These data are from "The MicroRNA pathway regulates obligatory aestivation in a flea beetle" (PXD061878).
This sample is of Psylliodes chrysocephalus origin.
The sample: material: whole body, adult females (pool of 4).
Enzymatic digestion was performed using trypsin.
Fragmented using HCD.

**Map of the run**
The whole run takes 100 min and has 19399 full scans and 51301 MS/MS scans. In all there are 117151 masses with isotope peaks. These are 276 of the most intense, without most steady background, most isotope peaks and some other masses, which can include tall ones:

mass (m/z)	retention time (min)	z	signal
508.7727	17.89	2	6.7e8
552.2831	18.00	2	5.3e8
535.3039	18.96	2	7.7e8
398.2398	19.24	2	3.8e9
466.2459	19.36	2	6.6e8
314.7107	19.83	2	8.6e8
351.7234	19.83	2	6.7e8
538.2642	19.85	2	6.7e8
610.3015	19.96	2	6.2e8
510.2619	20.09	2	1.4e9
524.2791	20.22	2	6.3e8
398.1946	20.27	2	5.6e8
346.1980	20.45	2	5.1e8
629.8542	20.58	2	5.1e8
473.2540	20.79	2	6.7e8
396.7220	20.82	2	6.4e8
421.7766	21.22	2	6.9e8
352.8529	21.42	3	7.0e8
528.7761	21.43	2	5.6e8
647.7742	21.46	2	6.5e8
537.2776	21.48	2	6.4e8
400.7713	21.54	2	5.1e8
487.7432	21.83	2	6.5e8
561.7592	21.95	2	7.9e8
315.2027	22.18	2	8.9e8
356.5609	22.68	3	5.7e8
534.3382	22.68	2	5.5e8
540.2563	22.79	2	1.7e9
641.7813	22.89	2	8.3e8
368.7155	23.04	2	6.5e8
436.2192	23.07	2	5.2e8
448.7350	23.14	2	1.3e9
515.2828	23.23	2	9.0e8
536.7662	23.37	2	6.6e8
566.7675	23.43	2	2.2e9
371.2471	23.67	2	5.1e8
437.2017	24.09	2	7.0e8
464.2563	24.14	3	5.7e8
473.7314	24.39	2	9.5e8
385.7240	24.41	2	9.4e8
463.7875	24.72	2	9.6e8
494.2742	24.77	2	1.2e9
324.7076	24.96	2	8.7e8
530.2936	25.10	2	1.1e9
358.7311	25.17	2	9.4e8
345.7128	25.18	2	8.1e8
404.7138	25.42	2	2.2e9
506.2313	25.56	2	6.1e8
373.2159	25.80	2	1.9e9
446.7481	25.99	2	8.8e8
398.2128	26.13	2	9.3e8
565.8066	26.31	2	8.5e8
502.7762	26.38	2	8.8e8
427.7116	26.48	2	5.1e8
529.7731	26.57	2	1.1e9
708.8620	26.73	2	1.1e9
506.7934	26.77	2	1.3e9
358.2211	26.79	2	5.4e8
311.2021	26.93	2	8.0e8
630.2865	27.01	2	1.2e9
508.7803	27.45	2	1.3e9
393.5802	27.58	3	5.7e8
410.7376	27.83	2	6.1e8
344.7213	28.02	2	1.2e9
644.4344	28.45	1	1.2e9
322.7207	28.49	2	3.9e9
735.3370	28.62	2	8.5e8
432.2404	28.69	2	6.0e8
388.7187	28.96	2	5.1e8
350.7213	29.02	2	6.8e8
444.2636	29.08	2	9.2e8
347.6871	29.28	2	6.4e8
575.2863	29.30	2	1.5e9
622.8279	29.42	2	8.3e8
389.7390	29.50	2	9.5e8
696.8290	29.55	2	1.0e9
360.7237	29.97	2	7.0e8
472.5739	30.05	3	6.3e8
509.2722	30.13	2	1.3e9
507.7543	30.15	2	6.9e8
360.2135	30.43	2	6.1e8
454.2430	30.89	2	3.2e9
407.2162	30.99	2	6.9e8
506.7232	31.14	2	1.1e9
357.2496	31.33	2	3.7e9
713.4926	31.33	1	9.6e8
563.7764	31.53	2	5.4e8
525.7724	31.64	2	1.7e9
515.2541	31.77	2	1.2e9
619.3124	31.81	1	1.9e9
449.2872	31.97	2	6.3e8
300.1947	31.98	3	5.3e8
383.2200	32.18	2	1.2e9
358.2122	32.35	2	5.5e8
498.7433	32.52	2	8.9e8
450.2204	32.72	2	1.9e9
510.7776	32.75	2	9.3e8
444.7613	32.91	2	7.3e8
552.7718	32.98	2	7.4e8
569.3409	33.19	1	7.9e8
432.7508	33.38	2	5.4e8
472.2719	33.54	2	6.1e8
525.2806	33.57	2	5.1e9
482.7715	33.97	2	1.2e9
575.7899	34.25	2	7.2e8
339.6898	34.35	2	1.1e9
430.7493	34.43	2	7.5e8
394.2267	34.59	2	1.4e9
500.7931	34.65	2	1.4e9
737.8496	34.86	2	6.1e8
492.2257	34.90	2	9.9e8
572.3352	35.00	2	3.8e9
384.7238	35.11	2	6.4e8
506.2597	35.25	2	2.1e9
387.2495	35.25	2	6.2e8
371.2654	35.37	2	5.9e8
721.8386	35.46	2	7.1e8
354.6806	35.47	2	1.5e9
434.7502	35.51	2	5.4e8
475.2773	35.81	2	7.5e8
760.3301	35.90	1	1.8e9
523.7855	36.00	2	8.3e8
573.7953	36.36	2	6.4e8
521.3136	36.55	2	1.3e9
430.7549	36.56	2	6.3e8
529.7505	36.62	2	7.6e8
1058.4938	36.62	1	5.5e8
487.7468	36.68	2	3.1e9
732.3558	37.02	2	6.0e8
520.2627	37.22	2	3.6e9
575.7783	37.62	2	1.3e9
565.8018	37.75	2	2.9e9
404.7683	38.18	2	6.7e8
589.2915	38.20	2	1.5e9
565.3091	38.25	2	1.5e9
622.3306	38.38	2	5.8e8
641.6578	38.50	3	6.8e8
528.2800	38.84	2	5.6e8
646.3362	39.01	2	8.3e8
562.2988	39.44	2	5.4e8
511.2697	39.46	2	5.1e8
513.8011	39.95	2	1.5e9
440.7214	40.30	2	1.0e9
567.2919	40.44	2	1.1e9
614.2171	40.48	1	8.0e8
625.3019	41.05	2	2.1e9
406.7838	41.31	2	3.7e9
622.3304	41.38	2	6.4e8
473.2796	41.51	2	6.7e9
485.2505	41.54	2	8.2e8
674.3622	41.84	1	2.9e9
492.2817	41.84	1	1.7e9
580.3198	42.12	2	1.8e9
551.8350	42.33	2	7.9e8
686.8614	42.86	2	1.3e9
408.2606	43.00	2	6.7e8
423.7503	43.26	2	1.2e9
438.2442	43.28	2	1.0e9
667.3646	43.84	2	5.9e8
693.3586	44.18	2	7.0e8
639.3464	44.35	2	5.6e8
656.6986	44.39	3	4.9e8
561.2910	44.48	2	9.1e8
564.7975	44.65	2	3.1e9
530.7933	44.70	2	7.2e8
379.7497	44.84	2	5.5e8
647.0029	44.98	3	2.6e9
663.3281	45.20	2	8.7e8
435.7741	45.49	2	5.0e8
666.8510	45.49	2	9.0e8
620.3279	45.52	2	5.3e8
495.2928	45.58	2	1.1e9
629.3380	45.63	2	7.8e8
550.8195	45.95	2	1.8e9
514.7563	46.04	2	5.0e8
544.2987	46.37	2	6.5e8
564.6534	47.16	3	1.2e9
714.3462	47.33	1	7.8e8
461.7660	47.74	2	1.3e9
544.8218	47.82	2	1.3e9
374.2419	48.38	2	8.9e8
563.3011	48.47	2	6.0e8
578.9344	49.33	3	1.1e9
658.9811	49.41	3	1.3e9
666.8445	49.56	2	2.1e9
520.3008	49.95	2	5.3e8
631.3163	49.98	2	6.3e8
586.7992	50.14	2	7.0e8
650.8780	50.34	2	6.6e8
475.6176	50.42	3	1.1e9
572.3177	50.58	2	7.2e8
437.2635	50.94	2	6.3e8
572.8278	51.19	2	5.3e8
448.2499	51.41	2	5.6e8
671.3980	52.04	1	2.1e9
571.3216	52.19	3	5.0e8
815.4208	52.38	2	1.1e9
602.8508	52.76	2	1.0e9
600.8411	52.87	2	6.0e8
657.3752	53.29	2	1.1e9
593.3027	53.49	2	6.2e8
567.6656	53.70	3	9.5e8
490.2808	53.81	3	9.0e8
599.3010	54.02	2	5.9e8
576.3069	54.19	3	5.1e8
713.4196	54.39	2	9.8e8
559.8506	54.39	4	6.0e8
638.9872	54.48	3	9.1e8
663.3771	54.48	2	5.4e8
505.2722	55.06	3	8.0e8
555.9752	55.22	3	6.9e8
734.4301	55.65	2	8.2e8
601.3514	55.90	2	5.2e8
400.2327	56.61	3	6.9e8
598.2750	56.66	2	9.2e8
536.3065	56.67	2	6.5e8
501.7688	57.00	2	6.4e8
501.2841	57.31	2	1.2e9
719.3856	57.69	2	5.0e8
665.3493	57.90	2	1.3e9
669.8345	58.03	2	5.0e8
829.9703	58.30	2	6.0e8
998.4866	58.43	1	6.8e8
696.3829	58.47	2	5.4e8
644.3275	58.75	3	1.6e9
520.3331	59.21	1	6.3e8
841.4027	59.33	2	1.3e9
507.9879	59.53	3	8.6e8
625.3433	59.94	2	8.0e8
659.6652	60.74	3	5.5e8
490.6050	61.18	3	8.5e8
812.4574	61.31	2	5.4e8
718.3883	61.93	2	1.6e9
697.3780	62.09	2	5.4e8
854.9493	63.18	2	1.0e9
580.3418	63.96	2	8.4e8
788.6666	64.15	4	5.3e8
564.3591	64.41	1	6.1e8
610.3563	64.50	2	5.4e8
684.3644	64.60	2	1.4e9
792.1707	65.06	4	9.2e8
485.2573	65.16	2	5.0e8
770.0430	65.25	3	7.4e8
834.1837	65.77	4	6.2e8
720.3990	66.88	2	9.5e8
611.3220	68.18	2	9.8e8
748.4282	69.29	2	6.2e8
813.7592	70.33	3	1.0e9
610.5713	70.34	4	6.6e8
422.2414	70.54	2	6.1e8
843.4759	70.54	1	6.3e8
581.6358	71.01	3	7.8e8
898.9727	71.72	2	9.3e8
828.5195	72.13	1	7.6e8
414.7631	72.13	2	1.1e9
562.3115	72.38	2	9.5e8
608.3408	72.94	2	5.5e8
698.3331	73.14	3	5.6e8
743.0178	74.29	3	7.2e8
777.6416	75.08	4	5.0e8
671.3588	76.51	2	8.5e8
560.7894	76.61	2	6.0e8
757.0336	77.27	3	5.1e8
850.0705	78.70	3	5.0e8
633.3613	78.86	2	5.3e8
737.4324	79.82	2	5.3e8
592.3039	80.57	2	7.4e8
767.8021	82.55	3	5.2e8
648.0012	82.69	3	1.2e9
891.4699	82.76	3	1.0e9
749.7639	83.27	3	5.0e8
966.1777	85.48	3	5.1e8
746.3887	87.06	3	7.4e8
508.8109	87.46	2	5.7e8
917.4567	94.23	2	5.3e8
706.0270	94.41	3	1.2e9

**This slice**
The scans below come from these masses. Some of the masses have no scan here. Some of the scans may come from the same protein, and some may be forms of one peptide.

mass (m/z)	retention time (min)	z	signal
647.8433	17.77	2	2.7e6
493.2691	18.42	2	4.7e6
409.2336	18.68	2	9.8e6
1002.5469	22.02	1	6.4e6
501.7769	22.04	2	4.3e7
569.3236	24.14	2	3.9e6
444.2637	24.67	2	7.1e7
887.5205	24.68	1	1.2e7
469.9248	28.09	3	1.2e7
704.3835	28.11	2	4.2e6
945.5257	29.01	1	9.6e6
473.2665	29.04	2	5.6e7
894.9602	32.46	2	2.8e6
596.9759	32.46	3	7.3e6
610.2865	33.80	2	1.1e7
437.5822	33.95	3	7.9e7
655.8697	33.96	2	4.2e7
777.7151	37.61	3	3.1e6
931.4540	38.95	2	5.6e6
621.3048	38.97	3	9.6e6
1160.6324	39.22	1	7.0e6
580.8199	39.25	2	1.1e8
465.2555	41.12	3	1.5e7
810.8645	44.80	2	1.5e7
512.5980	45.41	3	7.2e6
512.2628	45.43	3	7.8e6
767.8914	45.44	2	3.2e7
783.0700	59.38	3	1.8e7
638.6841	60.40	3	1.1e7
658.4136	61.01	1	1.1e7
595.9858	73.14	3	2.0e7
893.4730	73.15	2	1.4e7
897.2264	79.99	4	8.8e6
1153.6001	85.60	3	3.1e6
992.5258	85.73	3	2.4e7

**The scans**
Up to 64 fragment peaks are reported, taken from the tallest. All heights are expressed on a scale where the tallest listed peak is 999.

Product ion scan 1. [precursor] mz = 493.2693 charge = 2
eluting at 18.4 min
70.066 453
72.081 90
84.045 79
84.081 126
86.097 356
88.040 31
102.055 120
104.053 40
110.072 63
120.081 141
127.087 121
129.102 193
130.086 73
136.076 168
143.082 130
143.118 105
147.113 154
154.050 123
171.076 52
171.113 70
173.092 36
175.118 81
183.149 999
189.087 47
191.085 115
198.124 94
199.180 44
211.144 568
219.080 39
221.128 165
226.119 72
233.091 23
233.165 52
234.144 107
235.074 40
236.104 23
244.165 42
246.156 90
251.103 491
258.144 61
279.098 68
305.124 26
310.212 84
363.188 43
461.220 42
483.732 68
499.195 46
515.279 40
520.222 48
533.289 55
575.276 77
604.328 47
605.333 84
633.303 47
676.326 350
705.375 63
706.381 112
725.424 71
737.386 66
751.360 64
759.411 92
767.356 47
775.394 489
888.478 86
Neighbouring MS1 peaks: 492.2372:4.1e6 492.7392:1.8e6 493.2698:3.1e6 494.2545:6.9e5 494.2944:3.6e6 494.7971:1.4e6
Hits:
  PIVTAEEAR: confident, 99%
From: D-3-phosphoglycerate dehydrogenase (PSYICH_LOCUS5887, A0A9P0CTQ6)
Identified fragments:
183.149 → a(2)
211.144 → b(2)
775.394 → y(7)
70.066 → imm P
86.097 → imm L/I
676.326 → y(6)
102.055 → imm E
72.081 → imm V
246.156 → y(2)
888.478 → y(8)
310.212 → b(3)
175.118 → y(1)
84.045 → imm E-18
575.276 → y(5)
173.092 → TA internal

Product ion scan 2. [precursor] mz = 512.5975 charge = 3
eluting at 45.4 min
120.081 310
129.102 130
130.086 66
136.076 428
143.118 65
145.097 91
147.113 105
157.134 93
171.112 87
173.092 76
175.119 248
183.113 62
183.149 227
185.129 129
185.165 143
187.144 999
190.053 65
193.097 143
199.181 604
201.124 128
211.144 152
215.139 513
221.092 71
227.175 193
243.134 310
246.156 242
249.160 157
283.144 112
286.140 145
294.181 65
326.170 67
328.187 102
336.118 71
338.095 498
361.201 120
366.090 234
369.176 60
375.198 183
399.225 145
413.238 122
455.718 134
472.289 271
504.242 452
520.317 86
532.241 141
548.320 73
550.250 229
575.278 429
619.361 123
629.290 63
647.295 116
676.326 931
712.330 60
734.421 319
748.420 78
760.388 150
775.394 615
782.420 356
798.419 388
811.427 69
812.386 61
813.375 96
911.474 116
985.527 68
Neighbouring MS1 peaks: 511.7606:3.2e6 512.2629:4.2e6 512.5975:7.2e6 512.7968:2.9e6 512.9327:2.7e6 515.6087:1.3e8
Hits:
  TIGYDPIVTAEEAR via the M+1 peak: confident, 99%
From: D-3-phosphoglycerate dehydrogenase (PSYICH_LOCUS5887, A0A9P0CTQ6)
Identified fragments:
187.144 → a(2)
676.326 → y(6)
775.394 → y(7)
215.139 → b(2)
504.242 → y(4)
575.278 → y(5)
136.076 → imm Y
175.119 → y(1)
246.156 → y(2)
550.250 → b(5)
183.149 → PI-28 internal
375.198 → y(3)
211.144 → PI internal
760.388 → b(7)
193.097 → GY-28 internal
532.241 → b(5)-18
201.124 → VT internal
145.097 → TA-28 internal
171.112 → IG internal
173.092 → TA internal
221.092 → GY internal
336.118 → GYD internal
985.527 → y(9)
326.170 → DPI internal
143.118 → IG-28 internal
629.290 → b(6)-18
183.113 → VT-18 internal

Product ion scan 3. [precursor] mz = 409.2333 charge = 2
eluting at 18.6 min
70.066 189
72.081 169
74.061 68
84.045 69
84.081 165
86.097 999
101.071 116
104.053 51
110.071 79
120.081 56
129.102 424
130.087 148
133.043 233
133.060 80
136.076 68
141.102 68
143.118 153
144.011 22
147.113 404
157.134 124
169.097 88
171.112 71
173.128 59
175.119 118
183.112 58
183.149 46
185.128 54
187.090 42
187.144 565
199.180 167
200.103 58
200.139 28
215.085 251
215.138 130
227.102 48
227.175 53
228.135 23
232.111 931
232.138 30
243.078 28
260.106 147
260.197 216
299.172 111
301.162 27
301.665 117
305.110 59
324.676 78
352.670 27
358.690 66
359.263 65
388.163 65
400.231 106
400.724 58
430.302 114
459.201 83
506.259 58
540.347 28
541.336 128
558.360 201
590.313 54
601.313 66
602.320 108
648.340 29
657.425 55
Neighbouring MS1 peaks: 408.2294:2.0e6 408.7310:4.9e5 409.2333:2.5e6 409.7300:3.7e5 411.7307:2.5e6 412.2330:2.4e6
Hits:
  C(+57.02)VQAVLK: confident, 99%
From: NADH-ubiquinone oxidoreductase 75 kDa subunit, mitochondrial (PSYICH_LOCUS8781, A0A9P0D0V9)
Identified fragments:
86.097 → imm L/I
232.111 → a(2)
129.102 → y(1)-18
147.113 → y(1)
133.043 → a(1)
260.197 → y(2)
558.360 → y(5)
72.081 → imm V
84.081 → imm K-17
143.118 → AV-28 internal
130.087 → y(1)-17
260.106 → b(2)
541.336 → y(5)-17
101.071 → imm Q
430.302 → y(4)
299.172 → VQA internal
400.231 → parent-18^2
459.201 → b(4)
171.112 → AV internal
84.045 → imm Q-17
388.163 → b(3)
359.263 → y(3)
200.103 → QA internal
400.724 → parent-17^2
657.425 → y(6)
200.139 → VQ-28 internal
228.135 → VQ internal

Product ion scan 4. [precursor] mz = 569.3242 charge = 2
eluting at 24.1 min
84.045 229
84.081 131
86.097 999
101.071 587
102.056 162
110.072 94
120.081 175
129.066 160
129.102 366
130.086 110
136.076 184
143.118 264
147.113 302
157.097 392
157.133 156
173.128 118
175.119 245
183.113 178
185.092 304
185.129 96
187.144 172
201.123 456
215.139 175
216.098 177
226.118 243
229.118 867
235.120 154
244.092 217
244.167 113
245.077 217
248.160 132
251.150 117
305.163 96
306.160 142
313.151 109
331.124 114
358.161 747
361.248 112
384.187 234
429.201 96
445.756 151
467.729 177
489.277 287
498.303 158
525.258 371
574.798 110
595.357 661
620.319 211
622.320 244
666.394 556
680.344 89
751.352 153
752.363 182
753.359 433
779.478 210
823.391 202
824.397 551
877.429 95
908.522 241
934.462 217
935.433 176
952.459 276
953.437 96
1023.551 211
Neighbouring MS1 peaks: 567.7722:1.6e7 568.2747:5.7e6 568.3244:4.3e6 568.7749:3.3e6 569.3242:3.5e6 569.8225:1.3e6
Hits:
  LDEIAPHLTK via the M+1 peak: probable, 90%
From: NADH-ubiquinone oxidoreductase 75 kDa subunit, mitochondrial (PSYICH_LOCUS8781, A0A9P0D0V9)
Identified fragments:
86.097 → imm L/I
229.118 → b(2)
358.161 → b(3)
595.357 → y(5)
666.394 → y(6)
201.123 → a(2)
129.102 → y(1)-18
147.113 → y(1)
908.522 → y(8)
84.045 → imm E-18
1023.551 → y(9)
779.478 → y(7)
102.056 → imm E
498.303 → y(4)
445.756 → y(8)-18^2
248.160 → y(2)
84.081 → imm K-17
361.248 → y(3)
130.086 → y(1)-17
429.201 → DEIA internal
110.072 → imm H

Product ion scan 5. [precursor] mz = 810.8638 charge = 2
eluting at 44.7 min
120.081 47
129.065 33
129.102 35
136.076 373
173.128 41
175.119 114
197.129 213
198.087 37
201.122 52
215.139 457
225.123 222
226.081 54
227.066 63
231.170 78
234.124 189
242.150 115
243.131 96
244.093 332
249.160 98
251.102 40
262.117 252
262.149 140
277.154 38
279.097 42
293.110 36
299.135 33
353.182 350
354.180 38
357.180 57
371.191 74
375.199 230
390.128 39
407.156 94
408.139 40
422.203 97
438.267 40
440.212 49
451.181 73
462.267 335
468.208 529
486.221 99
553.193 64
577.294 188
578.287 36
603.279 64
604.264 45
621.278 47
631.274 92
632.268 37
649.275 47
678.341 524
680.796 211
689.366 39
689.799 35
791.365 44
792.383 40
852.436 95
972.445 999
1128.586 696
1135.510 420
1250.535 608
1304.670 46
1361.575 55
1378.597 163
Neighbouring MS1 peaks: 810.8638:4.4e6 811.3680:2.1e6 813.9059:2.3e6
Hits:
  ELQDYYMTDSISR: confident, 99%
From: NADH-ubiquinone oxidoreductase 75 kDa subunit, mitochondrial (PSYICH_LOCUS8781, A0A9P0D0V9)
Identified fragments:
972.445 → y(8)
1250.535 → y(10)
468.208 → b(4)-18
678.341 → y(6)
215.139 → a(2)
1135.510 → y(9)
136.076 → imm Y
353.182 → b(3)-18
462.267 → y(4)
244.093 → QD internal
225.123 → b(2)-18
680.796 → y(11)-18^2
577.294 → y(5)
1378.597 → y(11)
262.149 → y(2)
242.150 → LQ internal
175.119 → y(1)
486.221 → b(4)
243.131 → b(2)
407.156 → QDY internal
631.274 → b(5)-18
371.191 → b(3)
357.180 → LQD internal
1361.575 → y(11)-17
201.122 → SI internal
649.275 → b(5)
791.365 → y(7)-18
279.097 → DY internal
173.128 → SI-28 internal
251.102 → DY-28 internal
689.799 → y(11)^2

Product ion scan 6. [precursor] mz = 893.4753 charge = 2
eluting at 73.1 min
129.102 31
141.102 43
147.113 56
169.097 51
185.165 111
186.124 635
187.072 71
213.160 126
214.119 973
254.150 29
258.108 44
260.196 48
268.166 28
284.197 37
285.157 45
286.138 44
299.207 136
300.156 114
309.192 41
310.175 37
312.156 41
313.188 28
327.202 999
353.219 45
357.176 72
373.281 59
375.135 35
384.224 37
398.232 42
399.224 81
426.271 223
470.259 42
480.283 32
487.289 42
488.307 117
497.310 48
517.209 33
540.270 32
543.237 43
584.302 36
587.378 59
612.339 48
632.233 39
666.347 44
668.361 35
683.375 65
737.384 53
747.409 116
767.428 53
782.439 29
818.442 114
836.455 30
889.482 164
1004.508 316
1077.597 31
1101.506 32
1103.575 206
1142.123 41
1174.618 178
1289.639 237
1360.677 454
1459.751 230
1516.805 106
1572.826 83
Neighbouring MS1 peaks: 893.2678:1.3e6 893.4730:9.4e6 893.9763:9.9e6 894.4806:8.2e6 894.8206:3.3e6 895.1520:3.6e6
Hits:
  NVLVADAVDAAC(+57.02)VDLLK: confident, 99%
From: D-3-phosphoglycerate dehydrogenase (PSYICH_LOCUS5887, A0A9P0CTQ6)
Identified fragments:
327.202 → b(3)
214.119 → b(2)
186.124 → a(2)
1360.677 → y(13)
1004.508 → y(9)
1289.639 → y(12)
1459.751 → y(14)
426.271 → b(4)
1103.575 → y(10)
1174.618 → y(11)
889.482 → y(8)
299.207 → a(3)
213.160 → VL internal
488.307 → y(4)
747.409 → y(6)
818.442 → y(7)
185.165 → VL-28 internal
1572.826 → y(15)
399.224 → LVAD internal
357.176 → VADA internal
187.072 → AD internal
683.375 → b(7)
587.378 → y(5)
373.281 → y(3)
147.113 → y(1)
612.339 → b(6)
260.196 → y(2)
497.310 → b(5)
666.347 → b(7)-17
258.108 → ADA internal
286.138 → VAD internal
309.192 → b(3)-18
310.175 → b(3)-17
284.197 → LVA internal
375.135 → C(+57.02)VD internal
480.283 → b(5)-17
129.102 → y(1)-18
836.455 → y(16)^2
782.439 → b(8)

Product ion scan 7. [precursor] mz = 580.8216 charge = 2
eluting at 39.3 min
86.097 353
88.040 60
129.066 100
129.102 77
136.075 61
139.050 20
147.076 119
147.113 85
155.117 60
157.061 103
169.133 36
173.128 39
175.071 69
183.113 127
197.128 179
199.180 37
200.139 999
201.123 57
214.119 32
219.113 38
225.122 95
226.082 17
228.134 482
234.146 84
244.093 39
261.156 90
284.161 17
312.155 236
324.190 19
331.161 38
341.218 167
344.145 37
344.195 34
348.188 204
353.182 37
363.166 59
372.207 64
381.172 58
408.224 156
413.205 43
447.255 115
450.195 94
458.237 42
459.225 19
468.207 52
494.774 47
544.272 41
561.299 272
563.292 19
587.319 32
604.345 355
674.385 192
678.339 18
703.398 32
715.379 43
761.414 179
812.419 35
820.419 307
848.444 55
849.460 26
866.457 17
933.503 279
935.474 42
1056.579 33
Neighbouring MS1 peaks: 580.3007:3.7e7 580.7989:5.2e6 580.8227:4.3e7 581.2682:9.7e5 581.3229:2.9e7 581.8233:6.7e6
Hits:
  NLISEPVFNK: confident, 99%
From: D-3-phosphoglycerate dehydrogenase (PSYICH_LOCUS5887, A0A9P0CTQ6)
Identified fragments:
200.139 → a(2)
228.134 → b(2)
604.345 → y(5)
86.097 → imm L/I
820.419 → y(7)
933.503 → y(8)
197.128 → PV internal
341.218 → b(3)
408.224 → y(3)
183.113 → IS-18 internal
261.156 → y(2)
147.113 → y(1)
129.102 → y(1)-18
201.123 → IS internal
413.205 → SEPV internal
715.379 → y(6)-18
458.237 → PVFN internal
173.128 → IS-28 internal
169.133 → PV-28 internal
344.195 → PVF internal
587.319 → y(5)-17
324.190 → b(3)-17

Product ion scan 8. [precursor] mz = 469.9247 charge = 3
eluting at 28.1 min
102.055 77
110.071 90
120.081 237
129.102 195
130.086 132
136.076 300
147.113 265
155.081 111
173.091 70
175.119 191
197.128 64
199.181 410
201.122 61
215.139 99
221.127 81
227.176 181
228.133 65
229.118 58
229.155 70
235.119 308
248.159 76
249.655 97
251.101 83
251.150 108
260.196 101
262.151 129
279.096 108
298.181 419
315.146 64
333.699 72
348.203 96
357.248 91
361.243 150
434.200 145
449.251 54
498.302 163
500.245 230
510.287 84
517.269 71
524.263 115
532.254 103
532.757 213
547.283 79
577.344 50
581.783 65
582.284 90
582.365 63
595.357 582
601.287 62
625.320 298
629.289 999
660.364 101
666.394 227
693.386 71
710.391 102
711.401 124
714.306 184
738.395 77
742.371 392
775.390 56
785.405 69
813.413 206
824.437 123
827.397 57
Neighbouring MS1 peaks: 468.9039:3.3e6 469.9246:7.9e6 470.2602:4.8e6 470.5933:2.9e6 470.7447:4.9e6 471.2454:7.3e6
Hits:
  DRLDEIAPHLTK: confident, 99%
From: NADH-ubiquinone oxidoreductase 75 kDa subunit, mitochondrial (PSYICH_LOCUS8781, A0A9P0D0V9)
Identified fragments:
629.289 → b(5)
595.357 → y(5)
298.181 → y(5)^2
742.371 → b(6)
235.119 → PH internal
147.113 → y(1)
500.245 → b(4)
666.394 → y(6)
813.413 → b(7)
129.102 → y(1)-18
498.302 → y(4)
361.243 → y(3)
130.086 → y(1)-17
524.263 → b(9)^2
251.150 → HL internal
215.139 → LT internal
249.655 → y(4)^2
348.203 → PHL internal
110.071 → imm H
102.055 → imm E
248.159 → y(2)
333.699 → y(6)^2
315.146 → b(5)^2
197.128 → LT-18 internal
201.122 → LD-28 internal
229.118 → LD internal
449.251 → PHLT internal
577.344 → y(5)-18

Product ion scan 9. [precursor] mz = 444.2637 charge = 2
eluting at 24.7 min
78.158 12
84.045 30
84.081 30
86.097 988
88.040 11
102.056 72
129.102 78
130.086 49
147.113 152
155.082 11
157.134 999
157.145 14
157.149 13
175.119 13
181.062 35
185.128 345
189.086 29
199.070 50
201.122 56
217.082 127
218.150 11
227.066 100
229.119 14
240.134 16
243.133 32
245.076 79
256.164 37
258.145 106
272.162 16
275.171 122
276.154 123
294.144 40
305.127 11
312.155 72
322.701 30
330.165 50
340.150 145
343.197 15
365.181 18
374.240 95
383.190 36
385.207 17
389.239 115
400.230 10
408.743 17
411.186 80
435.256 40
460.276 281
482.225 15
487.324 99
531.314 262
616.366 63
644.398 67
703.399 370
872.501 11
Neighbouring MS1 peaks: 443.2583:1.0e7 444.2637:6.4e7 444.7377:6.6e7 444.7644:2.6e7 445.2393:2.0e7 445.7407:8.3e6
Hits:
  ALSEIVGAK: confident, 99%
From: NADH-ubiquinone oxidoreductase 75 kDa subunit, mitochondrial (PSYICH_LOCUS8781, A0A9P0D0V9)
Identified fragments:
157.134 → a(2)
86.097 → imm L/I
703.399 → y(7)
185.128 → b(2)
147.113 → y(1)
217.082 → SE internal
275.171 → y(3)
258.145 → y(3)-17
487.324 → y(5)
374.240 → y(4)
129.102 → y(1)-18
312.155 → LSE-18 internal
102.056 → imm E
616.366 → y(6)
201.122 → y(2)-17
330.165 → LSE internal
199.070 → SE-18 internal
130.086 → y(1)-17
435.256 → parent-18^2
383.190 → b(4)-18
243.133 → EI internal
84.081 → imm K-17
84.045 → imm E-18
189.086 → SE-28 internal
408.743 → y(8)^2
272.162 → b(3)
343.197 → y(7)-18^2
218.150 → y(2)
400.230 → y(8)-17^2
Probably co-isolated: EDLAALEK [z=2] - b(2) 245.076, y(2) 276.154, y(3) 389.239, y(4) 460.276, y(5) 531.314, y(6) 644.398

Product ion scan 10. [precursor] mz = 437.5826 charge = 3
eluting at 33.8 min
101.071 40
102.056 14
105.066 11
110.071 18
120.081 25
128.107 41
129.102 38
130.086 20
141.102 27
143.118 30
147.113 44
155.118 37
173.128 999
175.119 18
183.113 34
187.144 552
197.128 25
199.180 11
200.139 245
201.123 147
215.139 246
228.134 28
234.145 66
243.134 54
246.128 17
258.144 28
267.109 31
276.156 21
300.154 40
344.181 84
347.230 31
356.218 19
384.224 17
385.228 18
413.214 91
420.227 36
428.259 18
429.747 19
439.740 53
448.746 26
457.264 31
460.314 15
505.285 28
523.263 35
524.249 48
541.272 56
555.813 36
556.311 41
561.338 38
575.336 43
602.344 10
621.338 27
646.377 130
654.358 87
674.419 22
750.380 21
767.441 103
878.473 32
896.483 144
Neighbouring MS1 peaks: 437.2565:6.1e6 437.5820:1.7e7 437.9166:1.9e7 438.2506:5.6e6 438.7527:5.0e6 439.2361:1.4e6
Hits:
  SITLELIQHEK: confident, 99%
From: D-3-phosphoglycerate dehydrogenase (PSYICH_LOCUS5887, A0A9P0CTQ6)
Identified fragments:
173.128 → a(2)
187.144 → IT-28 internal
215.139 → IT internal
201.123 → b(2)
896.483 → y(7)
767.441 → y(6)
413.214 → y(3)
654.358 → y(5)
344.181 → TLE internal
541.272 → y(4)
243.134 → LE internal
439.740 → y(7)-18^2
524.249 → y(4)-17
147.113 → y(1)
556.311 → y(9)^2 iso1
101.071 → imm Q
129.102 → y(1)-18
555.813 → y(9)^2
523.263 → y(4)-18
183.113 → b(2)-18
878.473 → y(7)-18
267.109 → HE internal
457.264 → ITLE internal
258.144 → y(2)-18
505.285 → y(8)^2
448.746 → y(7)^2
197.128 → IT-18 internal
276.156 → y(2)
130.086 → y(1)-17
356.218 → LEL internal
110.071 → imm H
384.224 → y(6)^2
102.056 → imm E

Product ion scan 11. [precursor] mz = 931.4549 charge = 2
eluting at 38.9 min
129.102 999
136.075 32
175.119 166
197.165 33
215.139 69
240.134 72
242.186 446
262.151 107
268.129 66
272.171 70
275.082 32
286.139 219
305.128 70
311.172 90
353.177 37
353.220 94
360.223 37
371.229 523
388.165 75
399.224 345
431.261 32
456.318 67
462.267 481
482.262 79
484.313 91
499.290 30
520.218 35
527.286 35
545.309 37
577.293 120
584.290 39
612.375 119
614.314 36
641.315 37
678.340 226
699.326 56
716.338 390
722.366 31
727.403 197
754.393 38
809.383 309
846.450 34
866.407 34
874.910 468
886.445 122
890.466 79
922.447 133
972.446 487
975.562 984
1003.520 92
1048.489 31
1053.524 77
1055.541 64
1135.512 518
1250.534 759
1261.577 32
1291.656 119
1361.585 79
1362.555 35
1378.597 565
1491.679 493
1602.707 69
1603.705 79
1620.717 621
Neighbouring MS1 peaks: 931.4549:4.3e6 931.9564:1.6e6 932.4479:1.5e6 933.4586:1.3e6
Compared with scan 5, the neutral mass is about 241.18 Da heavier. Recurring here: that scan's y(2), y(4), y(5), y(6), y(8), y(9), y(10) and y(11). Moved by the same mass: that scan's b(2) to 484.313 (b(4) here), b(3) to 612.375 (b(5) here), b(4) to 727.403 (b(6) here), b(5) to 890.466 (b(7) here).
Hits:
  IKELQDYYMTDSISR: confident, 99%
From: NADH-ubiquinone oxidoreductase 75 kDa subunit, mitochondrial (PSYICH_LOCUS8781, A0A9P0D0V9)
Identified fragments:
1250.534 → y(10)
1620.717 → y(13)
1378.597 → y(11)
371.229 → b(3)
1135.512 → y(9)
1491.679 → y(12)
972.446 → y(8)
462.267 → y(4)
874.910 → y(14)^2
242.186 → b(2)
809.383 → y(7)
678.340 → y(6)
727.403 → b(6)
175.119 → y(1)
922.447 → parent-18^2
577.293 → y(5)
612.375 → b(5)
262.151 → y(2)
353.220 → b(3)-18
484.313 → b(4)
1603.705 → y(13)-17
890.466 → b(7)
1053.524 → b(8)
1602.707 → y(13)-18
456.318 → a(4)
866.407 → y(14)-17^2
136.075 → imm Y
499.290 → KELQ internal

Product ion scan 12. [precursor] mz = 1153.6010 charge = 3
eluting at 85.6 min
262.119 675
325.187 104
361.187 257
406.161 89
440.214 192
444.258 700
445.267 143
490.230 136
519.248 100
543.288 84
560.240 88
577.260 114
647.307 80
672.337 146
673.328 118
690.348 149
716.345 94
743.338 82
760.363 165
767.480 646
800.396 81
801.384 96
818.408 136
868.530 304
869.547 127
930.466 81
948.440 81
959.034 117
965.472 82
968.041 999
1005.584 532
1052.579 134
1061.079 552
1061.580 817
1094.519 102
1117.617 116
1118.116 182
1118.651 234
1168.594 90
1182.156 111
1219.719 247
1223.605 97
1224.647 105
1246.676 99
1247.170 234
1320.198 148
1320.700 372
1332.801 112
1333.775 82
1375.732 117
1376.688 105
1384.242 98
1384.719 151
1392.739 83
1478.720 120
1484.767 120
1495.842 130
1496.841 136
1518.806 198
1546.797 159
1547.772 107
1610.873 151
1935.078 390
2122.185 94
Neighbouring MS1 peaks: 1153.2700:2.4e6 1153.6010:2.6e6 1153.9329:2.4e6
Hits:
  FNVESLQFEEIWPQVDYLTIHTPLIPATR via the M+2 peak: confident, 99%
From: D-3-phosphoglycerate dehydrogenase (PSYICH_LOCUS5887, A0A9P0CTQ6)
Identified fragments:
968.041 → y(17)^2
1061.580 → y(18)^2 iso1
444.258 → y(4)
262.119 → b(2)
767.480 → y(7)
1061.079 → y(18)^2
1005.584 → y(9)
1935.078 → y(17)
1320.700 → y(22)^2 iso1
868.530 → y(8)
361.187 → b(3)
1219.719 → y(11)
1247.170 → y(21)^2 iso1
440.214 → PQVD internal
1118.116 → y(19)^2 iso1
1546.797 → b(26)-18^2
1610.873 → y(14)
690.348 → b(6)
1320.198 → y(22)^2
672.337 → b(6)-18
490.230 → b(4)
818.408 → b(7)
1052.579 → y(18)-17^2
673.328 → b(6)-17
959.034 → y(17)-18^2
1375.732 → y(23)-17^2
1117.617 → y(19)^2
577.260 → b(5)
1332.801 → y(12)
1182.156 → y(20)^2
325.187 → PQV internal
1094.519 → b(9)
519.248 → FEEI internal
1246.676 → y(21)^2
1384.242 → y(23)^2
801.384 → b(7)-17
406.161 → FEE internal
560.240 → b(5)-17
965.472 → b(8)
948.440 → b(8)-17
800.396 → b(7)-18

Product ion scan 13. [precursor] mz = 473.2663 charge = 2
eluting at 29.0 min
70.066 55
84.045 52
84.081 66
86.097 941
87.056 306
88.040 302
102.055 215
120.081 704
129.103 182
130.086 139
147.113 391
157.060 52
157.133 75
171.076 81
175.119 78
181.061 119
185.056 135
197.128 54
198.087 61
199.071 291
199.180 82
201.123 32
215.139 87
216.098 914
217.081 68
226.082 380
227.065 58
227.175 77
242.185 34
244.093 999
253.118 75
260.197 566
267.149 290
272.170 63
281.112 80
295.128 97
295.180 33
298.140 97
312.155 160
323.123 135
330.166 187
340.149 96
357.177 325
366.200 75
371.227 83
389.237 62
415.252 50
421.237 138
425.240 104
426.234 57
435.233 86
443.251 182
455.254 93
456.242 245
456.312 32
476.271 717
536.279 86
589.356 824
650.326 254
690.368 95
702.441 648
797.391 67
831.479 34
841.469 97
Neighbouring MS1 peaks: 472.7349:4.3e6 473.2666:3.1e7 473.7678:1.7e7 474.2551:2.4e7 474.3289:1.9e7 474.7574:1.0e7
Hits:
  NELISEIK: confident, 99%
From: D-3-phosphoglycerate dehydrogenase (PSYICH_LOCUS5887, A0A9P0CTQ6)
Identified fragments:
244.093 → b(2)
86.097 → imm L/I
216.098 → a(2)
589.356 → y(5)
476.271 → y(4)
702.441 → y(6)
260.197 → y(2)
147.113 → y(1)
226.082 → b(2)-18
357.177 → b(3)
87.056 → a(1)
199.071 → SE-18 internal
102.055 → imm E
330.166 → ISE internal
129.103 → y(1)-18
443.251 → ELIS internal
312.155 → ISE-18 internal
130.086 → y(1)-17
340.149 → b(3)-17
371.227 → y(3)-18
199.180 → LI-28 internal
227.175 → LI internal
217.081 → SE internal
84.081 → imm K-17
389.237 → y(3)
227.065 → b(2)-17
84.045 → imm E-18
831.479 → y(7)
242.185 → y(2)-18
295.180 → y(5)^2
201.123 → IS internal

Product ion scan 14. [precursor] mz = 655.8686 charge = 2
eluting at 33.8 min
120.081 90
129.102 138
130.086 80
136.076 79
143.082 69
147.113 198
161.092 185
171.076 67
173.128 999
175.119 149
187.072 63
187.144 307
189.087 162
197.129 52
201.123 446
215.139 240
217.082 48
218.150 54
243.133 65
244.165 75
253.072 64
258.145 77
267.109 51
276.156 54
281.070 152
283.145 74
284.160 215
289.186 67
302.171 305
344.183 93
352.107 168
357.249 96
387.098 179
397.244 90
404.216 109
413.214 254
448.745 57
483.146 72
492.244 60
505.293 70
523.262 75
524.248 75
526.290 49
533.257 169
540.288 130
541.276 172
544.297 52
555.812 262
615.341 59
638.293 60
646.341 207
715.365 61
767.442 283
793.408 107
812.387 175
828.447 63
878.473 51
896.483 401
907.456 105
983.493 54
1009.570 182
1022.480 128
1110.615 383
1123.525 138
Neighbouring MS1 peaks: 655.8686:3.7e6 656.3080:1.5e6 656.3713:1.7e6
Same neutral mass as scan 10, at another charge and at about the same time. Recurring here: scan 10's y(2), y(3), y(4), y(6), y(7), y(7)^2, y(8)^2 and y(9)^2.
Hits:
  SITLELIQHEK: confident, 99%
From: D-3-phosphoglycerate dehydrogenase (PSYICH_LOCUS5887, A0A9P0CTQ6)
Identified fragments:
173.128 → a(2)
201.123 → b(2)
896.483 → y(7)
1110.615 → y(9)
187.144 → IT-28 internal
302.171 → b(3)
767.442 → y(6)
555.812 → y(9)^2
413.214 → y(3)
215.139 → IT internal
284.160 → b(3)-18
147.113 → y(1)
1009.570 → y(8)
541.276 → y(4)
129.102 → y(1)-18
344.183 → TLE internal
397.244 → b(4)-18
130.086 → y(1)-17
258.145 → y(2)-18
523.262 → y(4)-18
524.248 → y(4)-17
505.293 → y(8)^2
243.133 → LE internal
448.745 → y(7)^2
276.156 → y(2)
544.297 → b(5)
197.129 → IT-18 internal
878.473 → y(7)-18
267.109 → HE internal
526.290 → b(5)-18

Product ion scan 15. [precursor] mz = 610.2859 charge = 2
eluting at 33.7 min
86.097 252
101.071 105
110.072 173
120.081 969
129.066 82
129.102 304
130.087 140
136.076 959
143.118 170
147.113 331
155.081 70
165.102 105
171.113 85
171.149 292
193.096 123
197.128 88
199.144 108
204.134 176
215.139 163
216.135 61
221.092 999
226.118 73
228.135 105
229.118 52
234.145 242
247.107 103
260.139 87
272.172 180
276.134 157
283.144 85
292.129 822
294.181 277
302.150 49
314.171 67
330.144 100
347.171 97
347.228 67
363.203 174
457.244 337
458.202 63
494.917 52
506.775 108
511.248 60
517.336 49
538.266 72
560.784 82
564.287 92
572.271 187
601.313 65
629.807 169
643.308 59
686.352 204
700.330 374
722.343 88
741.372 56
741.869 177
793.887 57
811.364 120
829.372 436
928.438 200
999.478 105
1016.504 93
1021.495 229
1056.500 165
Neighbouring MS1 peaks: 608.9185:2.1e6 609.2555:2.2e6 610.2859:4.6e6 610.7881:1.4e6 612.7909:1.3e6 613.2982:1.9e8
Hits:
  YGAVEGAN(+0.98)YFK: confident, 99%
From: NADH-ubiquinone oxidoreductase 75 kDa subunit, mitochondrial (PSYICH_LOCUS8781, A0A9P0D0V9)
Identified fragments:
221.092 → b(2)
120.081 → imm F
136.076 → imm Y
292.129 → b(3)
829.372 → y(7)
700.330 → y(6)
457.244 → y(3)
147.113 → y(1)
129.102 → y(1)-18
294.181 → y(2)
928.438 → y(8)
572.271 → y(4)
143.118 → AV-28 internal
1056.500 → y(10)
130.087 → y(1)-17
193.096 → a(2)
811.364 → y(7)-18
101.071 → GA-28 internal
999.478 → y(9)
228.135 → GAV internal
171.113 → AV internal
129.066 → GA internal
643.308 → y(5)
229.118 → VE internal

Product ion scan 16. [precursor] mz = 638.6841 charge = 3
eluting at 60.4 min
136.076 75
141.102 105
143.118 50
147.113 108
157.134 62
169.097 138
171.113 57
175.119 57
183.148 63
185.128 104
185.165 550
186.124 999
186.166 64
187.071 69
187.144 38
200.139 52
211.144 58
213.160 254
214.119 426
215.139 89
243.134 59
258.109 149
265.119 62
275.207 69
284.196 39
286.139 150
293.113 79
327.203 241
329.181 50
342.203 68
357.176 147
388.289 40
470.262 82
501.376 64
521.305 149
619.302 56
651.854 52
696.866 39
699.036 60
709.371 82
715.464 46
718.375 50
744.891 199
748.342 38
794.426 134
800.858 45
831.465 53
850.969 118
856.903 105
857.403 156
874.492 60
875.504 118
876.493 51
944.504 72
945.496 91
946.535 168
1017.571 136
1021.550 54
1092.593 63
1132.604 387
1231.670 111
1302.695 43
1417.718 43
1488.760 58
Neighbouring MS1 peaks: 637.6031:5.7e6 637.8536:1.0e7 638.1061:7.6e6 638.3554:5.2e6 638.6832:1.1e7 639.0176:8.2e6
Against scan 6, the neutral mass is about 128.09 Da heavier. Recurring here: that scan's b(2), b(3) and y(1). Shifted by that mass: scan 6's y(2) to 388.289 (y(3) here), y(3) to 501.376 (y(4) here), y(5) to 715.464 (y(6) here), y(6) to 875.504 (y(7) here), y(7) to 946.535 (y(8) here).
Hits:
  NVLVADAVDAAC(+57.02)VDLLKK: confident, 99%
From: D-3-phosphoglycerate dehydrogenase (PSYICH_LOCUS5887, A0A9P0CTQ6)
Identified fragments:
186.124 → a(2)
185.165 → VL-28 internal
214.119 → b(2)
1132.604 → y(10)
213.160 → VL internal
327.203 → b(3)
744.891 → y(14)^2
946.535 → y(8)
286.139 → VAD internal
258.109 → ADA internal
357.176 → VADA internal
1017.571 → y(9)
794.426 → y(15)^2
875.504 → y(7)
850.969 → y(16)^2
1231.670 → y(11)
147.113 → y(1)
709.371 → y(13)^2
187.071 → AD internal
275.207 → y(2)
342.203 → DLL internal
186.166 → VL-28 internal iso1
501.376 → y(4)
1488.760 → y(14)
171.113 → VA internal
651.854 → y(12)^2
143.118 → VA-28 internal
715.464 → y(6)
1417.718 → y(13)
1302.695 → y(12)
388.289 → y(3)
284.196 → LVA internal

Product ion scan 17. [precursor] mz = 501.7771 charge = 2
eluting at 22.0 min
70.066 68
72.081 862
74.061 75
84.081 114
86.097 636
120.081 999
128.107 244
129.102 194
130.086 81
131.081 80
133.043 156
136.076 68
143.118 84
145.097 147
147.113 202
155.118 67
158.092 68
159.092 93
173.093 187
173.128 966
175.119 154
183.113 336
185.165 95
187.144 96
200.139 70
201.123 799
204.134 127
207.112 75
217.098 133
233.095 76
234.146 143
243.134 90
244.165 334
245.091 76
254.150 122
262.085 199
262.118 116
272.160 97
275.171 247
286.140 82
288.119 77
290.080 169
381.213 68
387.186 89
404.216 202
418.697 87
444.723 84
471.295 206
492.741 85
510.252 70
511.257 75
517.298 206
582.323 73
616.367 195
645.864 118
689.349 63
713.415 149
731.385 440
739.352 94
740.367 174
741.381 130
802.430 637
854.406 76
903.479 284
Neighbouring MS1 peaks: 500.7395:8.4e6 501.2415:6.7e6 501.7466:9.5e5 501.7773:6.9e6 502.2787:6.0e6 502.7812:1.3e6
Hits:
  VTADVIEAGK: confident, 99%
From: D-3-phosphoglycerate dehydrogenase (PSYICH_LOCUS5887, A0A9P0CTQ6)
Identified fragments:
173.128 → a(2)
72.081 → imm V
201.123 → b(2)
802.430 → y(8)
86.097 → imm L/I
731.385 → y(7)
183.113 → b(2)-18
244.165 → a(3)
903.479 → y(9)
275.171 → y(3)
517.298 → y(5)
147.113 → y(1)
404.216 → y(4)
616.367 → y(6)
129.102 → y(1)-18
173.093 → TA internal
145.097 → TA-28 internal
204.134 → y(2)
254.150 → b(3)-18
84.081 → imm K-17
272.160 → b(3)
243.134 → IE internal
387.186 → b(4)
286.140 → ADV internal
130.086 → y(1)-17
288.119 → TAD internal
74.061 → imm T

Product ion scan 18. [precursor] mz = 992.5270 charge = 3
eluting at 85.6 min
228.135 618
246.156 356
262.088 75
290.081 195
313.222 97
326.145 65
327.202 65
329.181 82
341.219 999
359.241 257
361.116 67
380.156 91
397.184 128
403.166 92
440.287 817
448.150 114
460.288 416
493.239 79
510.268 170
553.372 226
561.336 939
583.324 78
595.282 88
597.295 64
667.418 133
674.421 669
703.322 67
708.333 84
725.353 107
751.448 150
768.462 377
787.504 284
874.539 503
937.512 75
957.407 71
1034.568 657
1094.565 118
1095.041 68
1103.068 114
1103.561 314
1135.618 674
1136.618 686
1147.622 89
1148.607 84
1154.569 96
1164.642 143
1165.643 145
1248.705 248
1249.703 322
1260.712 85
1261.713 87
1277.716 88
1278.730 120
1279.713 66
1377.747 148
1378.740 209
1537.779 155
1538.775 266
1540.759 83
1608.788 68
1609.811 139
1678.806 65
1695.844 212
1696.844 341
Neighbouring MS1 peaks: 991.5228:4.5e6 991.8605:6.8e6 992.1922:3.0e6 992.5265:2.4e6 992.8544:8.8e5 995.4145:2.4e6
Hits:
  NILVLNTPGGNAISAC(+57.02)ELTC(+57.02)SLITTLAR via the M+3 peak: confident, 99%
From: D-3-phosphoglycerate dehydrogenase (PSYICH_LOCUS5887, A0A9P0CTQ6)
Identified fragments:
341.219 → b(3)
561.336 → y(5)
440.287 → b(4)
1136.618 → y(10) iso1
1135.618 → y(10)
674.421 → y(6)
1034.568 → y(9)
228.135 → b(2)
874.539 → y(8)
460.288 → y(4)
768.462 → b(7)
246.156 → y(2)
1696.844 → y(15) iso1
1249.703 → y(11) iso1
787.504 → y(7)
1538.775 → y(13) iso1
359.241 → y(3)
1248.705 → y(11)
553.372 → b(5)
1695.844 → y(15)
1378.740 → y(12) iso1
290.081 → C(+57.02)E internal
510.268 → PGGNAI internal
1537.779 → y(13)
1377.747 → y(12)
1165.643 → b(12) iso1
1164.642 → b(12)
667.418 → b(6)
397.184 → PGGNA internal
1278.730 → b(13) iso1
448.150 → SAC(+57.02)E internal
313.222 → a(3)
403.166 → C(+57.02)EL internal
1147.622 → b(12)-17
1277.716 → b(13)
329.181 → LNT internal
262.088 → TC(+57.02) internal
361.116 → AC(+57.02)E internal
326.145 → PGGN internal
1678.806 → y(15)-17
327.202 → VLN internal

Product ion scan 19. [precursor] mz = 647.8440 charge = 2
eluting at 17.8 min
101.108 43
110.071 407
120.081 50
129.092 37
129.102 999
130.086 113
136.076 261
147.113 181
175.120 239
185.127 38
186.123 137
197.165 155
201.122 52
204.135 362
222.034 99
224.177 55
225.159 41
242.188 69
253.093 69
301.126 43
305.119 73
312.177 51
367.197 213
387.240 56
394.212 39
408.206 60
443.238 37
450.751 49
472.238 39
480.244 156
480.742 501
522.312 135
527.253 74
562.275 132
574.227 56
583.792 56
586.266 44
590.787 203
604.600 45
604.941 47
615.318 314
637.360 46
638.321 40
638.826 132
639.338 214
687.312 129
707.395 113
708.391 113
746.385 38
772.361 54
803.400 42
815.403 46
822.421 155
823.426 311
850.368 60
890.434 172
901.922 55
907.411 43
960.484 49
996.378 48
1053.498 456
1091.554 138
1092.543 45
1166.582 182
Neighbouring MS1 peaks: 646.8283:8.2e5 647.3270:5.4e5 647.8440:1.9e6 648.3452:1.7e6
Hits:
  KLYSGHELYGK: confident, 99%
From: D-3-phosphoglycerate dehydrogenase (PSYICH_LOCUS5887, A0A9P0CTQ6)
Identified fragments:
129.102 → y(1)-18
1053.498 → y(9)
110.071 → imm H
204.135 → y(2)
136.076 → imm Y
367.197 → y(3)
1166.582 → y(10)
147.113 → y(1)
890.434 → y(8)
1091.554 → b(9)
186.123 → y(2)-18
130.086 → y(1)-17
527.253 → y(9)^2
242.188 → b(2)
408.206 → b(7)^2
387.240 → b(3)-18
583.792 → y(10)^2
224.177 → b(2)-18
815.403 → b(7)
101.108 → a(1)
803.400 → y(7)
225.159 → b(2)-17
746.385 → y(6)

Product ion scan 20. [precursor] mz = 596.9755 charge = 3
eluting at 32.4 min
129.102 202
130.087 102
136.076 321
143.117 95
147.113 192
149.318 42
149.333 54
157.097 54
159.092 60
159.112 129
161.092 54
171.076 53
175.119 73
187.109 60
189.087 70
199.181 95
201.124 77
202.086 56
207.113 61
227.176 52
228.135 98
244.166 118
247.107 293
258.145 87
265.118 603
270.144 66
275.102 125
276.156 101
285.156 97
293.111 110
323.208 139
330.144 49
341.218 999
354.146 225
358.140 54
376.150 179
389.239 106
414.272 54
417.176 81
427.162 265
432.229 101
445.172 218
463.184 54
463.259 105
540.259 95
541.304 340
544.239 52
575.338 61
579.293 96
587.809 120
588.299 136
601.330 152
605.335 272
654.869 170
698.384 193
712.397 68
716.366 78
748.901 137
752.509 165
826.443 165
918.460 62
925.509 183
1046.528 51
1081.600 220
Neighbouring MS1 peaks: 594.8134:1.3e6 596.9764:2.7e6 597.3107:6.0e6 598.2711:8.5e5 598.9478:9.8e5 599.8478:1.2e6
Hits:
  EYTSVQGVVNHSVLEK: confident, 99%
From: D-3-phosphoglycerate dehydrogenase (PSYICH_LOCUS5887, A0A9P0CTQ6)
Identified fragments:
265.118 → a(2)
541.304 → y(10)^2
136.076 → imm Y
605.335 → y(11)^2
1081.600 → y(10)
129.102 → y(1)-18
698.384 → y(13)^2
147.113 → y(1)
925.509 → y(8)
376.150 → b(3)-18
654.869 → y(12)^2
826.443 → y(7)
748.901 → y(14)^2
159.112 → SV-28 internal
275.102 → b(2)-18
293.111 → b(2)
389.239 → y(3)
463.259 → y(8)^2
130.087 → y(1)-17
276.156 → y(2)
228.135 → VQ internal
285.156 → VQG internal
258.145 → y(2)-18
189.087 → TS internal
712.397 → y(6)
575.338 → y(5)
187.109 → SV internal
157.097 → GV internal
161.092 → TS-28 internal
463.184 → b(4)-18
171.076 → TS-18 internal

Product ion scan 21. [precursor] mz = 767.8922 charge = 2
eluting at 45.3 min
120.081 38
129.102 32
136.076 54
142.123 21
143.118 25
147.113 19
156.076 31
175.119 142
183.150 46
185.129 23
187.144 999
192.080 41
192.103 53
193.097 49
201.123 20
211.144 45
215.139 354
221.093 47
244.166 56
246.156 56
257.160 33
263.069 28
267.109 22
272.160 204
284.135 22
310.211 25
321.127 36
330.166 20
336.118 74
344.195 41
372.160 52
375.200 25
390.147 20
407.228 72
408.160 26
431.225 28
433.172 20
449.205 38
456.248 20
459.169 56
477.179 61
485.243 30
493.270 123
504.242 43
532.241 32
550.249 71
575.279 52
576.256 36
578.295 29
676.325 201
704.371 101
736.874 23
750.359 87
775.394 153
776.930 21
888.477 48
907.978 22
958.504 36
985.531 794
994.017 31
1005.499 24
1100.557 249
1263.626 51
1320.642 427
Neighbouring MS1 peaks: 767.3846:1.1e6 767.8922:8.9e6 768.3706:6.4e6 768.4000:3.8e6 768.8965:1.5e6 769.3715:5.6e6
Compared with scan 1, the neutral mass is about 549.25 Da heavier. Recurring here: that scan's y(1), y(2), y(5), y(6), y(7) and y(8).
Hits:
  TIGYDPIVTAEEAR: confident, 99%
From: D-3-phosphoglycerate dehydrogenase (PSYICH_LOCUS5887, A0A9P0CTQ6)
Identified fragments:
187.144 → a(2)
985.531 → y(9)
1320.642 → y(12)
215.139 → b(2)
1100.557 → y(10)
272.160 → b(3)
676.325 → y(6)
775.394 → y(7)
175.119 → y(1)
493.270 → y(9)^2
336.118 → GYD internal
550.249 → b(5)
244.166 → a(3)
246.156 → y(2)
136.076 → imm Y
575.279 → y(5)
1263.626 → y(11)
193.097 → GY-28 internal
888.477 → y(8)
221.093 → GY internal
183.150 → PI-28 internal
211.144 → PI internal
504.242 → y(4)
449.205 → IGYD internal
532.241 → b(5)-18
310.211 → PIV internal
375.200 → y(3)
433.172 → GYDP internal
201.123 → VT internal

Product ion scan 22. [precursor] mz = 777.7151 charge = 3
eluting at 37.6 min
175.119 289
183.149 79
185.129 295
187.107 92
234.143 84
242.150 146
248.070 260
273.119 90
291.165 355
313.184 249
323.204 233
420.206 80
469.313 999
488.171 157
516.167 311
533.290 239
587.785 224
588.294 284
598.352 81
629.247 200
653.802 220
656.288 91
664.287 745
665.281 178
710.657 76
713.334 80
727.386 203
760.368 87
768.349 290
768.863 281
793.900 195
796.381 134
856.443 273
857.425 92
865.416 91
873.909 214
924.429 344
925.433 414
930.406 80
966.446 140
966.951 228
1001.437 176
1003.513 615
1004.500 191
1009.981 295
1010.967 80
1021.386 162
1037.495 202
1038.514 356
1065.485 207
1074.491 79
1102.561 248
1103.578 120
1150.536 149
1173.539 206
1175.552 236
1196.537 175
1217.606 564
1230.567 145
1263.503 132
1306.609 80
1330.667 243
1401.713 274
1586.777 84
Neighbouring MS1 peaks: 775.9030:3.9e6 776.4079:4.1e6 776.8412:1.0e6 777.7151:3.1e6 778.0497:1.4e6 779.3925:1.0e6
Hits:
  ALQSGQC(+57.02)GGAAIDVFEEEPPKK: confident, 99%
From: D-3-phosphoglycerate dehydrogenase (PSYICH_LOCUS5887, A0A9P0CTQ6)
Identified fragments:
469.313 → y(4)
1003.513 → y(8)
1217.606 → y(10)
291.165 → y(5)-17^2
1009.981 → y(19)^2
185.129 → b(2)
1401.713 → y(12)
856.443 → y(7)
313.184 → b(3)
1102.561 → y(9)
1330.667 → y(11)
323.204 → PPK internal
966.951 → y(18)^2 iso1
873.909 → y(16)^2
1065.485 → y(20)-17^2
727.386 → y(6)
793.900 → y(15)^2
1001.437 → b(11)
242.150 → LQ internal
966.446 → y(18)^2
865.416 → y(16)-17^2
273.119 → QSG internal
1586.777 → y(15)
598.352 → y(5)
930.406 → b(10)
420.206 → y(7)-17^2

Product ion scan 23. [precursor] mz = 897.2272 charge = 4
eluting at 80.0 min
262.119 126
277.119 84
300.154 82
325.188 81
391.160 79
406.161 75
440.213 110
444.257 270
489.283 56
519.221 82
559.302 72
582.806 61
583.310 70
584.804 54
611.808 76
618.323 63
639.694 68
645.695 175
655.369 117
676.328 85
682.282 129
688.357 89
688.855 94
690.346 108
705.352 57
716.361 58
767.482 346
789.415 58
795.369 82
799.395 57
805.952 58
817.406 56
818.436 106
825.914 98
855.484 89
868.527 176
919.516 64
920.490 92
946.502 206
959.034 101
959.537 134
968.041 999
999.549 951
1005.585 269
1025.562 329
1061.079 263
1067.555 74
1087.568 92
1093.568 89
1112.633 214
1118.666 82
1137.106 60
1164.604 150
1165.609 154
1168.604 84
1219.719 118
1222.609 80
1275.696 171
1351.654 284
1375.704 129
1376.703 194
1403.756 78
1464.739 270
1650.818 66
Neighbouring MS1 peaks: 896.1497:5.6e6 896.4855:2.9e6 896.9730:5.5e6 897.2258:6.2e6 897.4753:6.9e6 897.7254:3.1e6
Hits:
  KFNVESLQFEEIWPQVDYLTIHTPLIPATR via the M+1 peak: confident, 99%
From: D-3-phosphoglycerate dehydrogenase (PSYICH_LOCUS5887, A0A9P0CTQ6)
Identified fragments:
968.041 → y(17)^2
767.482 → y(7)
1351.654 → b(11)
444.257 → y(4)
1464.739 → b(12)
1005.585 → y(9)
1061.079 → y(18)^2
946.502 → b(8)
868.527 → y(8)
645.695 → y(17)^3
959.537 → y(17)-18^2 iso1
1375.704 → y(23)-17^2
262.119 → FN internal
1219.719 → y(11)
440.213 → PQVD internal
818.436 → b(7)
959.034 → y(17)-18^2
825.914 → b(13)^2
1093.568 → b(9)
855.484 → y(15)^2
676.328 → b(11)^2
277.119 → FE internal
1118.666 → y(10)
325.188 → PQV internal
1222.609 → b(10)
611.808 → b(10)^2
406.161 → FEE internal
1650.818 → b(13)
919.516 → y(16)^2
618.323 → b(5)
716.361 → PQVDYL internal
805.952 → y(14)^2
705.352 → b(6)
817.406 → b(13)-17^2
489.283 → b(4)

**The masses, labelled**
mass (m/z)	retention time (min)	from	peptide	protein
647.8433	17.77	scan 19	KLYSGHELYGK	D-3-phosphoglycerate dehydrogenase (A0A9P0CTQ6)
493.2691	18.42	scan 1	PIVTAEEAR	D-3-phosphoglycerate dehydrogenase (A0A9P0CTQ6)
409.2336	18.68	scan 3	C(+57.02)VQAVLK	NADH-ubiquinone oxidoreductase 75 kDa subunit, mitochondrial (A0A9P0D0V9)
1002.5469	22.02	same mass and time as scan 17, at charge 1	VTADVIEAGK	D-3-phosphoglycerate dehydrogenase (A0A9P0CTQ6)
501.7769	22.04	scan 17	VTADVIEAGK	D-3-phosphoglycerate dehydrogenase (A0A9P0CTQ6)
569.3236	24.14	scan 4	LDEIAPHLTK via the M+1 peak	NADH-ubiquinone oxidoreductase 75 kDa subunit, mitochondrial (A0A9P0D0V9)
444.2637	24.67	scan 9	ALSEIVGAK	NADH-ubiquinone oxidoreductase 75 kDa subunit, mitochondrial (A0A9P0D0V9)
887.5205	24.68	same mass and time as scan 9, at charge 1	ALSEIVGAK	NADH-ubiquinone oxidoreductase 75 kDa subunit, mitochondrial (A0A9P0D0V9)
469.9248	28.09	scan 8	DRLDEIAPHLTK	NADH-ubiquinone oxidoreductase 75 kDa subunit, mitochondrial (A0A9P0D0V9)
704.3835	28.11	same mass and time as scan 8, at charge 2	DRLDEIAPHLTK	NADH-ubiquinone oxidoreductase 75 kDa subunit, mitochondrial (A0A9P0D0V9)
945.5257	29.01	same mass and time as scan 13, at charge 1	NELISEIK	D-3-phosphoglycerate dehydrogenase (A0A9P0CTQ6)
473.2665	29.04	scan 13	NELISEIK	D-3-phosphoglycerate dehydrogenase (A0A9P0CTQ6)
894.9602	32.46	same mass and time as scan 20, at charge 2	EYTSVQGVVNHSVLEK	D-3-phosphoglycerate dehydrogenase (A0A9P0CTQ6)
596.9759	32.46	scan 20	EYTSVQGVVNHSVLEK	D-3-phosphoglycerate dehydrogenase (A0A9P0CTQ6)
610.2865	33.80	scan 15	YGAVEGAN(+0.98)YFK	NADH-ubiquinone oxidoreductase 75 kDa subunit, mitochondrial (A0A9P0D0V9)
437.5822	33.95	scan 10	SITLELIQHEK	D-3-phosphoglycerate dehydrogenase (A0A9P0CTQ6)
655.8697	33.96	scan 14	SITLELIQHEK	D-3-phosphoglycerate dehydrogenase (A0A9P0CTQ6)
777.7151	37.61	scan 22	ALQSGQC(+57.02)GGAAIDVFEEEPPKK	D-3-phosphoglycerate dehydrogenase (A0A9P0CTQ6)
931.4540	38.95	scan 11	IKELQDYYMTDSISR	NADH-ubiquinone oxidoreductase 75 kDa subunit, mitochondrial (A0A9P0D0V9)
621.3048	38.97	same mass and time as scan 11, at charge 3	IKELQDYYMTDSISR	NADH-ubiquinone oxidoreductase 75 kDa subunit, mitochondrial (A0A9P0D0V9)
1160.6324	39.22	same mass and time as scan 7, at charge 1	NLISEPVFNK	D-3-phosphoglycerate dehydrogenase (A0A9P0CTQ6)
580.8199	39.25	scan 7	NLISEPVFNK	D-3-phosphoglycerate dehydrogenase (A0A9P0CTQ6)
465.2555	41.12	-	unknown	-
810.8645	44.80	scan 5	ELQDYYMTDSISR	NADH-ubiquinone oxidoreductase 75 kDa subunit, mitochondrial (A0A9P0D0V9)
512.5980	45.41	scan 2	TIGYDPIVTAEEAR via the M+1 peak	D-3-phosphoglycerate dehydrogenase (A0A9P0CTQ6)
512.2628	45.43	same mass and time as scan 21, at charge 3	TIGYDPIVTAEEAR	D-3-phosphoglycerate dehydrogenase (A0A9P0CTQ6)
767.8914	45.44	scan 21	TIGYDPIVTAEEAR	D-3-phosphoglycerate dehydrogenase (A0A9P0CTQ6)
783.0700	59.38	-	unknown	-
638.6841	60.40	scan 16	NVLVADAVDAAC(+57.02)VDLLKK	D-3-phosphoglycerate dehydrogenase (A0A9P0CTQ6)
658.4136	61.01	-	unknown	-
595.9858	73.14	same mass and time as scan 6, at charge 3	NVLVADAVDAAC(+57.02)VDLLK	D-3-phosphoglycerate dehydrogenase (A0A9P0CTQ6)
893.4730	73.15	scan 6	NVLVADAVDAAC(+57.02)VDLLK	D-3-phosphoglycerate dehydrogenase (A0A9P0CTQ6)
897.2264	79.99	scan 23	KFNVESLQFEEIWPQVDYLTIHTPLIPATR via the M+1 peak	D-3-phosphoglycerate dehydrogenase (A0A9P0CTQ6)
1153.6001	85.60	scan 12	FNVESLQFEEIWPQVDYLTIHTPLIPATR via the M+2 peak	D-3-phosphoglycerate dehydrogenase (A0A9P0CTQ6)
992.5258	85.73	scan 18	NILVLNTPGGNAISAC(+57.02)ELTC(+57.02)SLITTLAR via the M+3 peak	D-3-phosphoglycerate dehydrogenase (A0A9P0CTQ6)

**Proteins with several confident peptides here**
- Scans 1, 2, 6, 7, 10, 12, 13, 14, 16, 17, 18, 19, 20, 21, 22 and 23: 14 peptides of D-3-phosphoglycerate dehydrogenase (PSYICH_LOCUS5887, A0A9P0CTQ6). These scans cover residues 5-22, 36-43, 56-65, 89-116, 133-143, 168-221, 245-277 and 312-327 of its 330 residues.
- Scans 3, 4, 5, 8, 9, 11 and 15: 7 peptides of NADH-ubiquinone oxidoreductase 75 kDa subunit, mitochondrial (PSYICH_LOCUS8781, A0A9P0D0V9). These scans cover residues 630-638, 649-671, 693-707 and 715-721 of its 729 residues.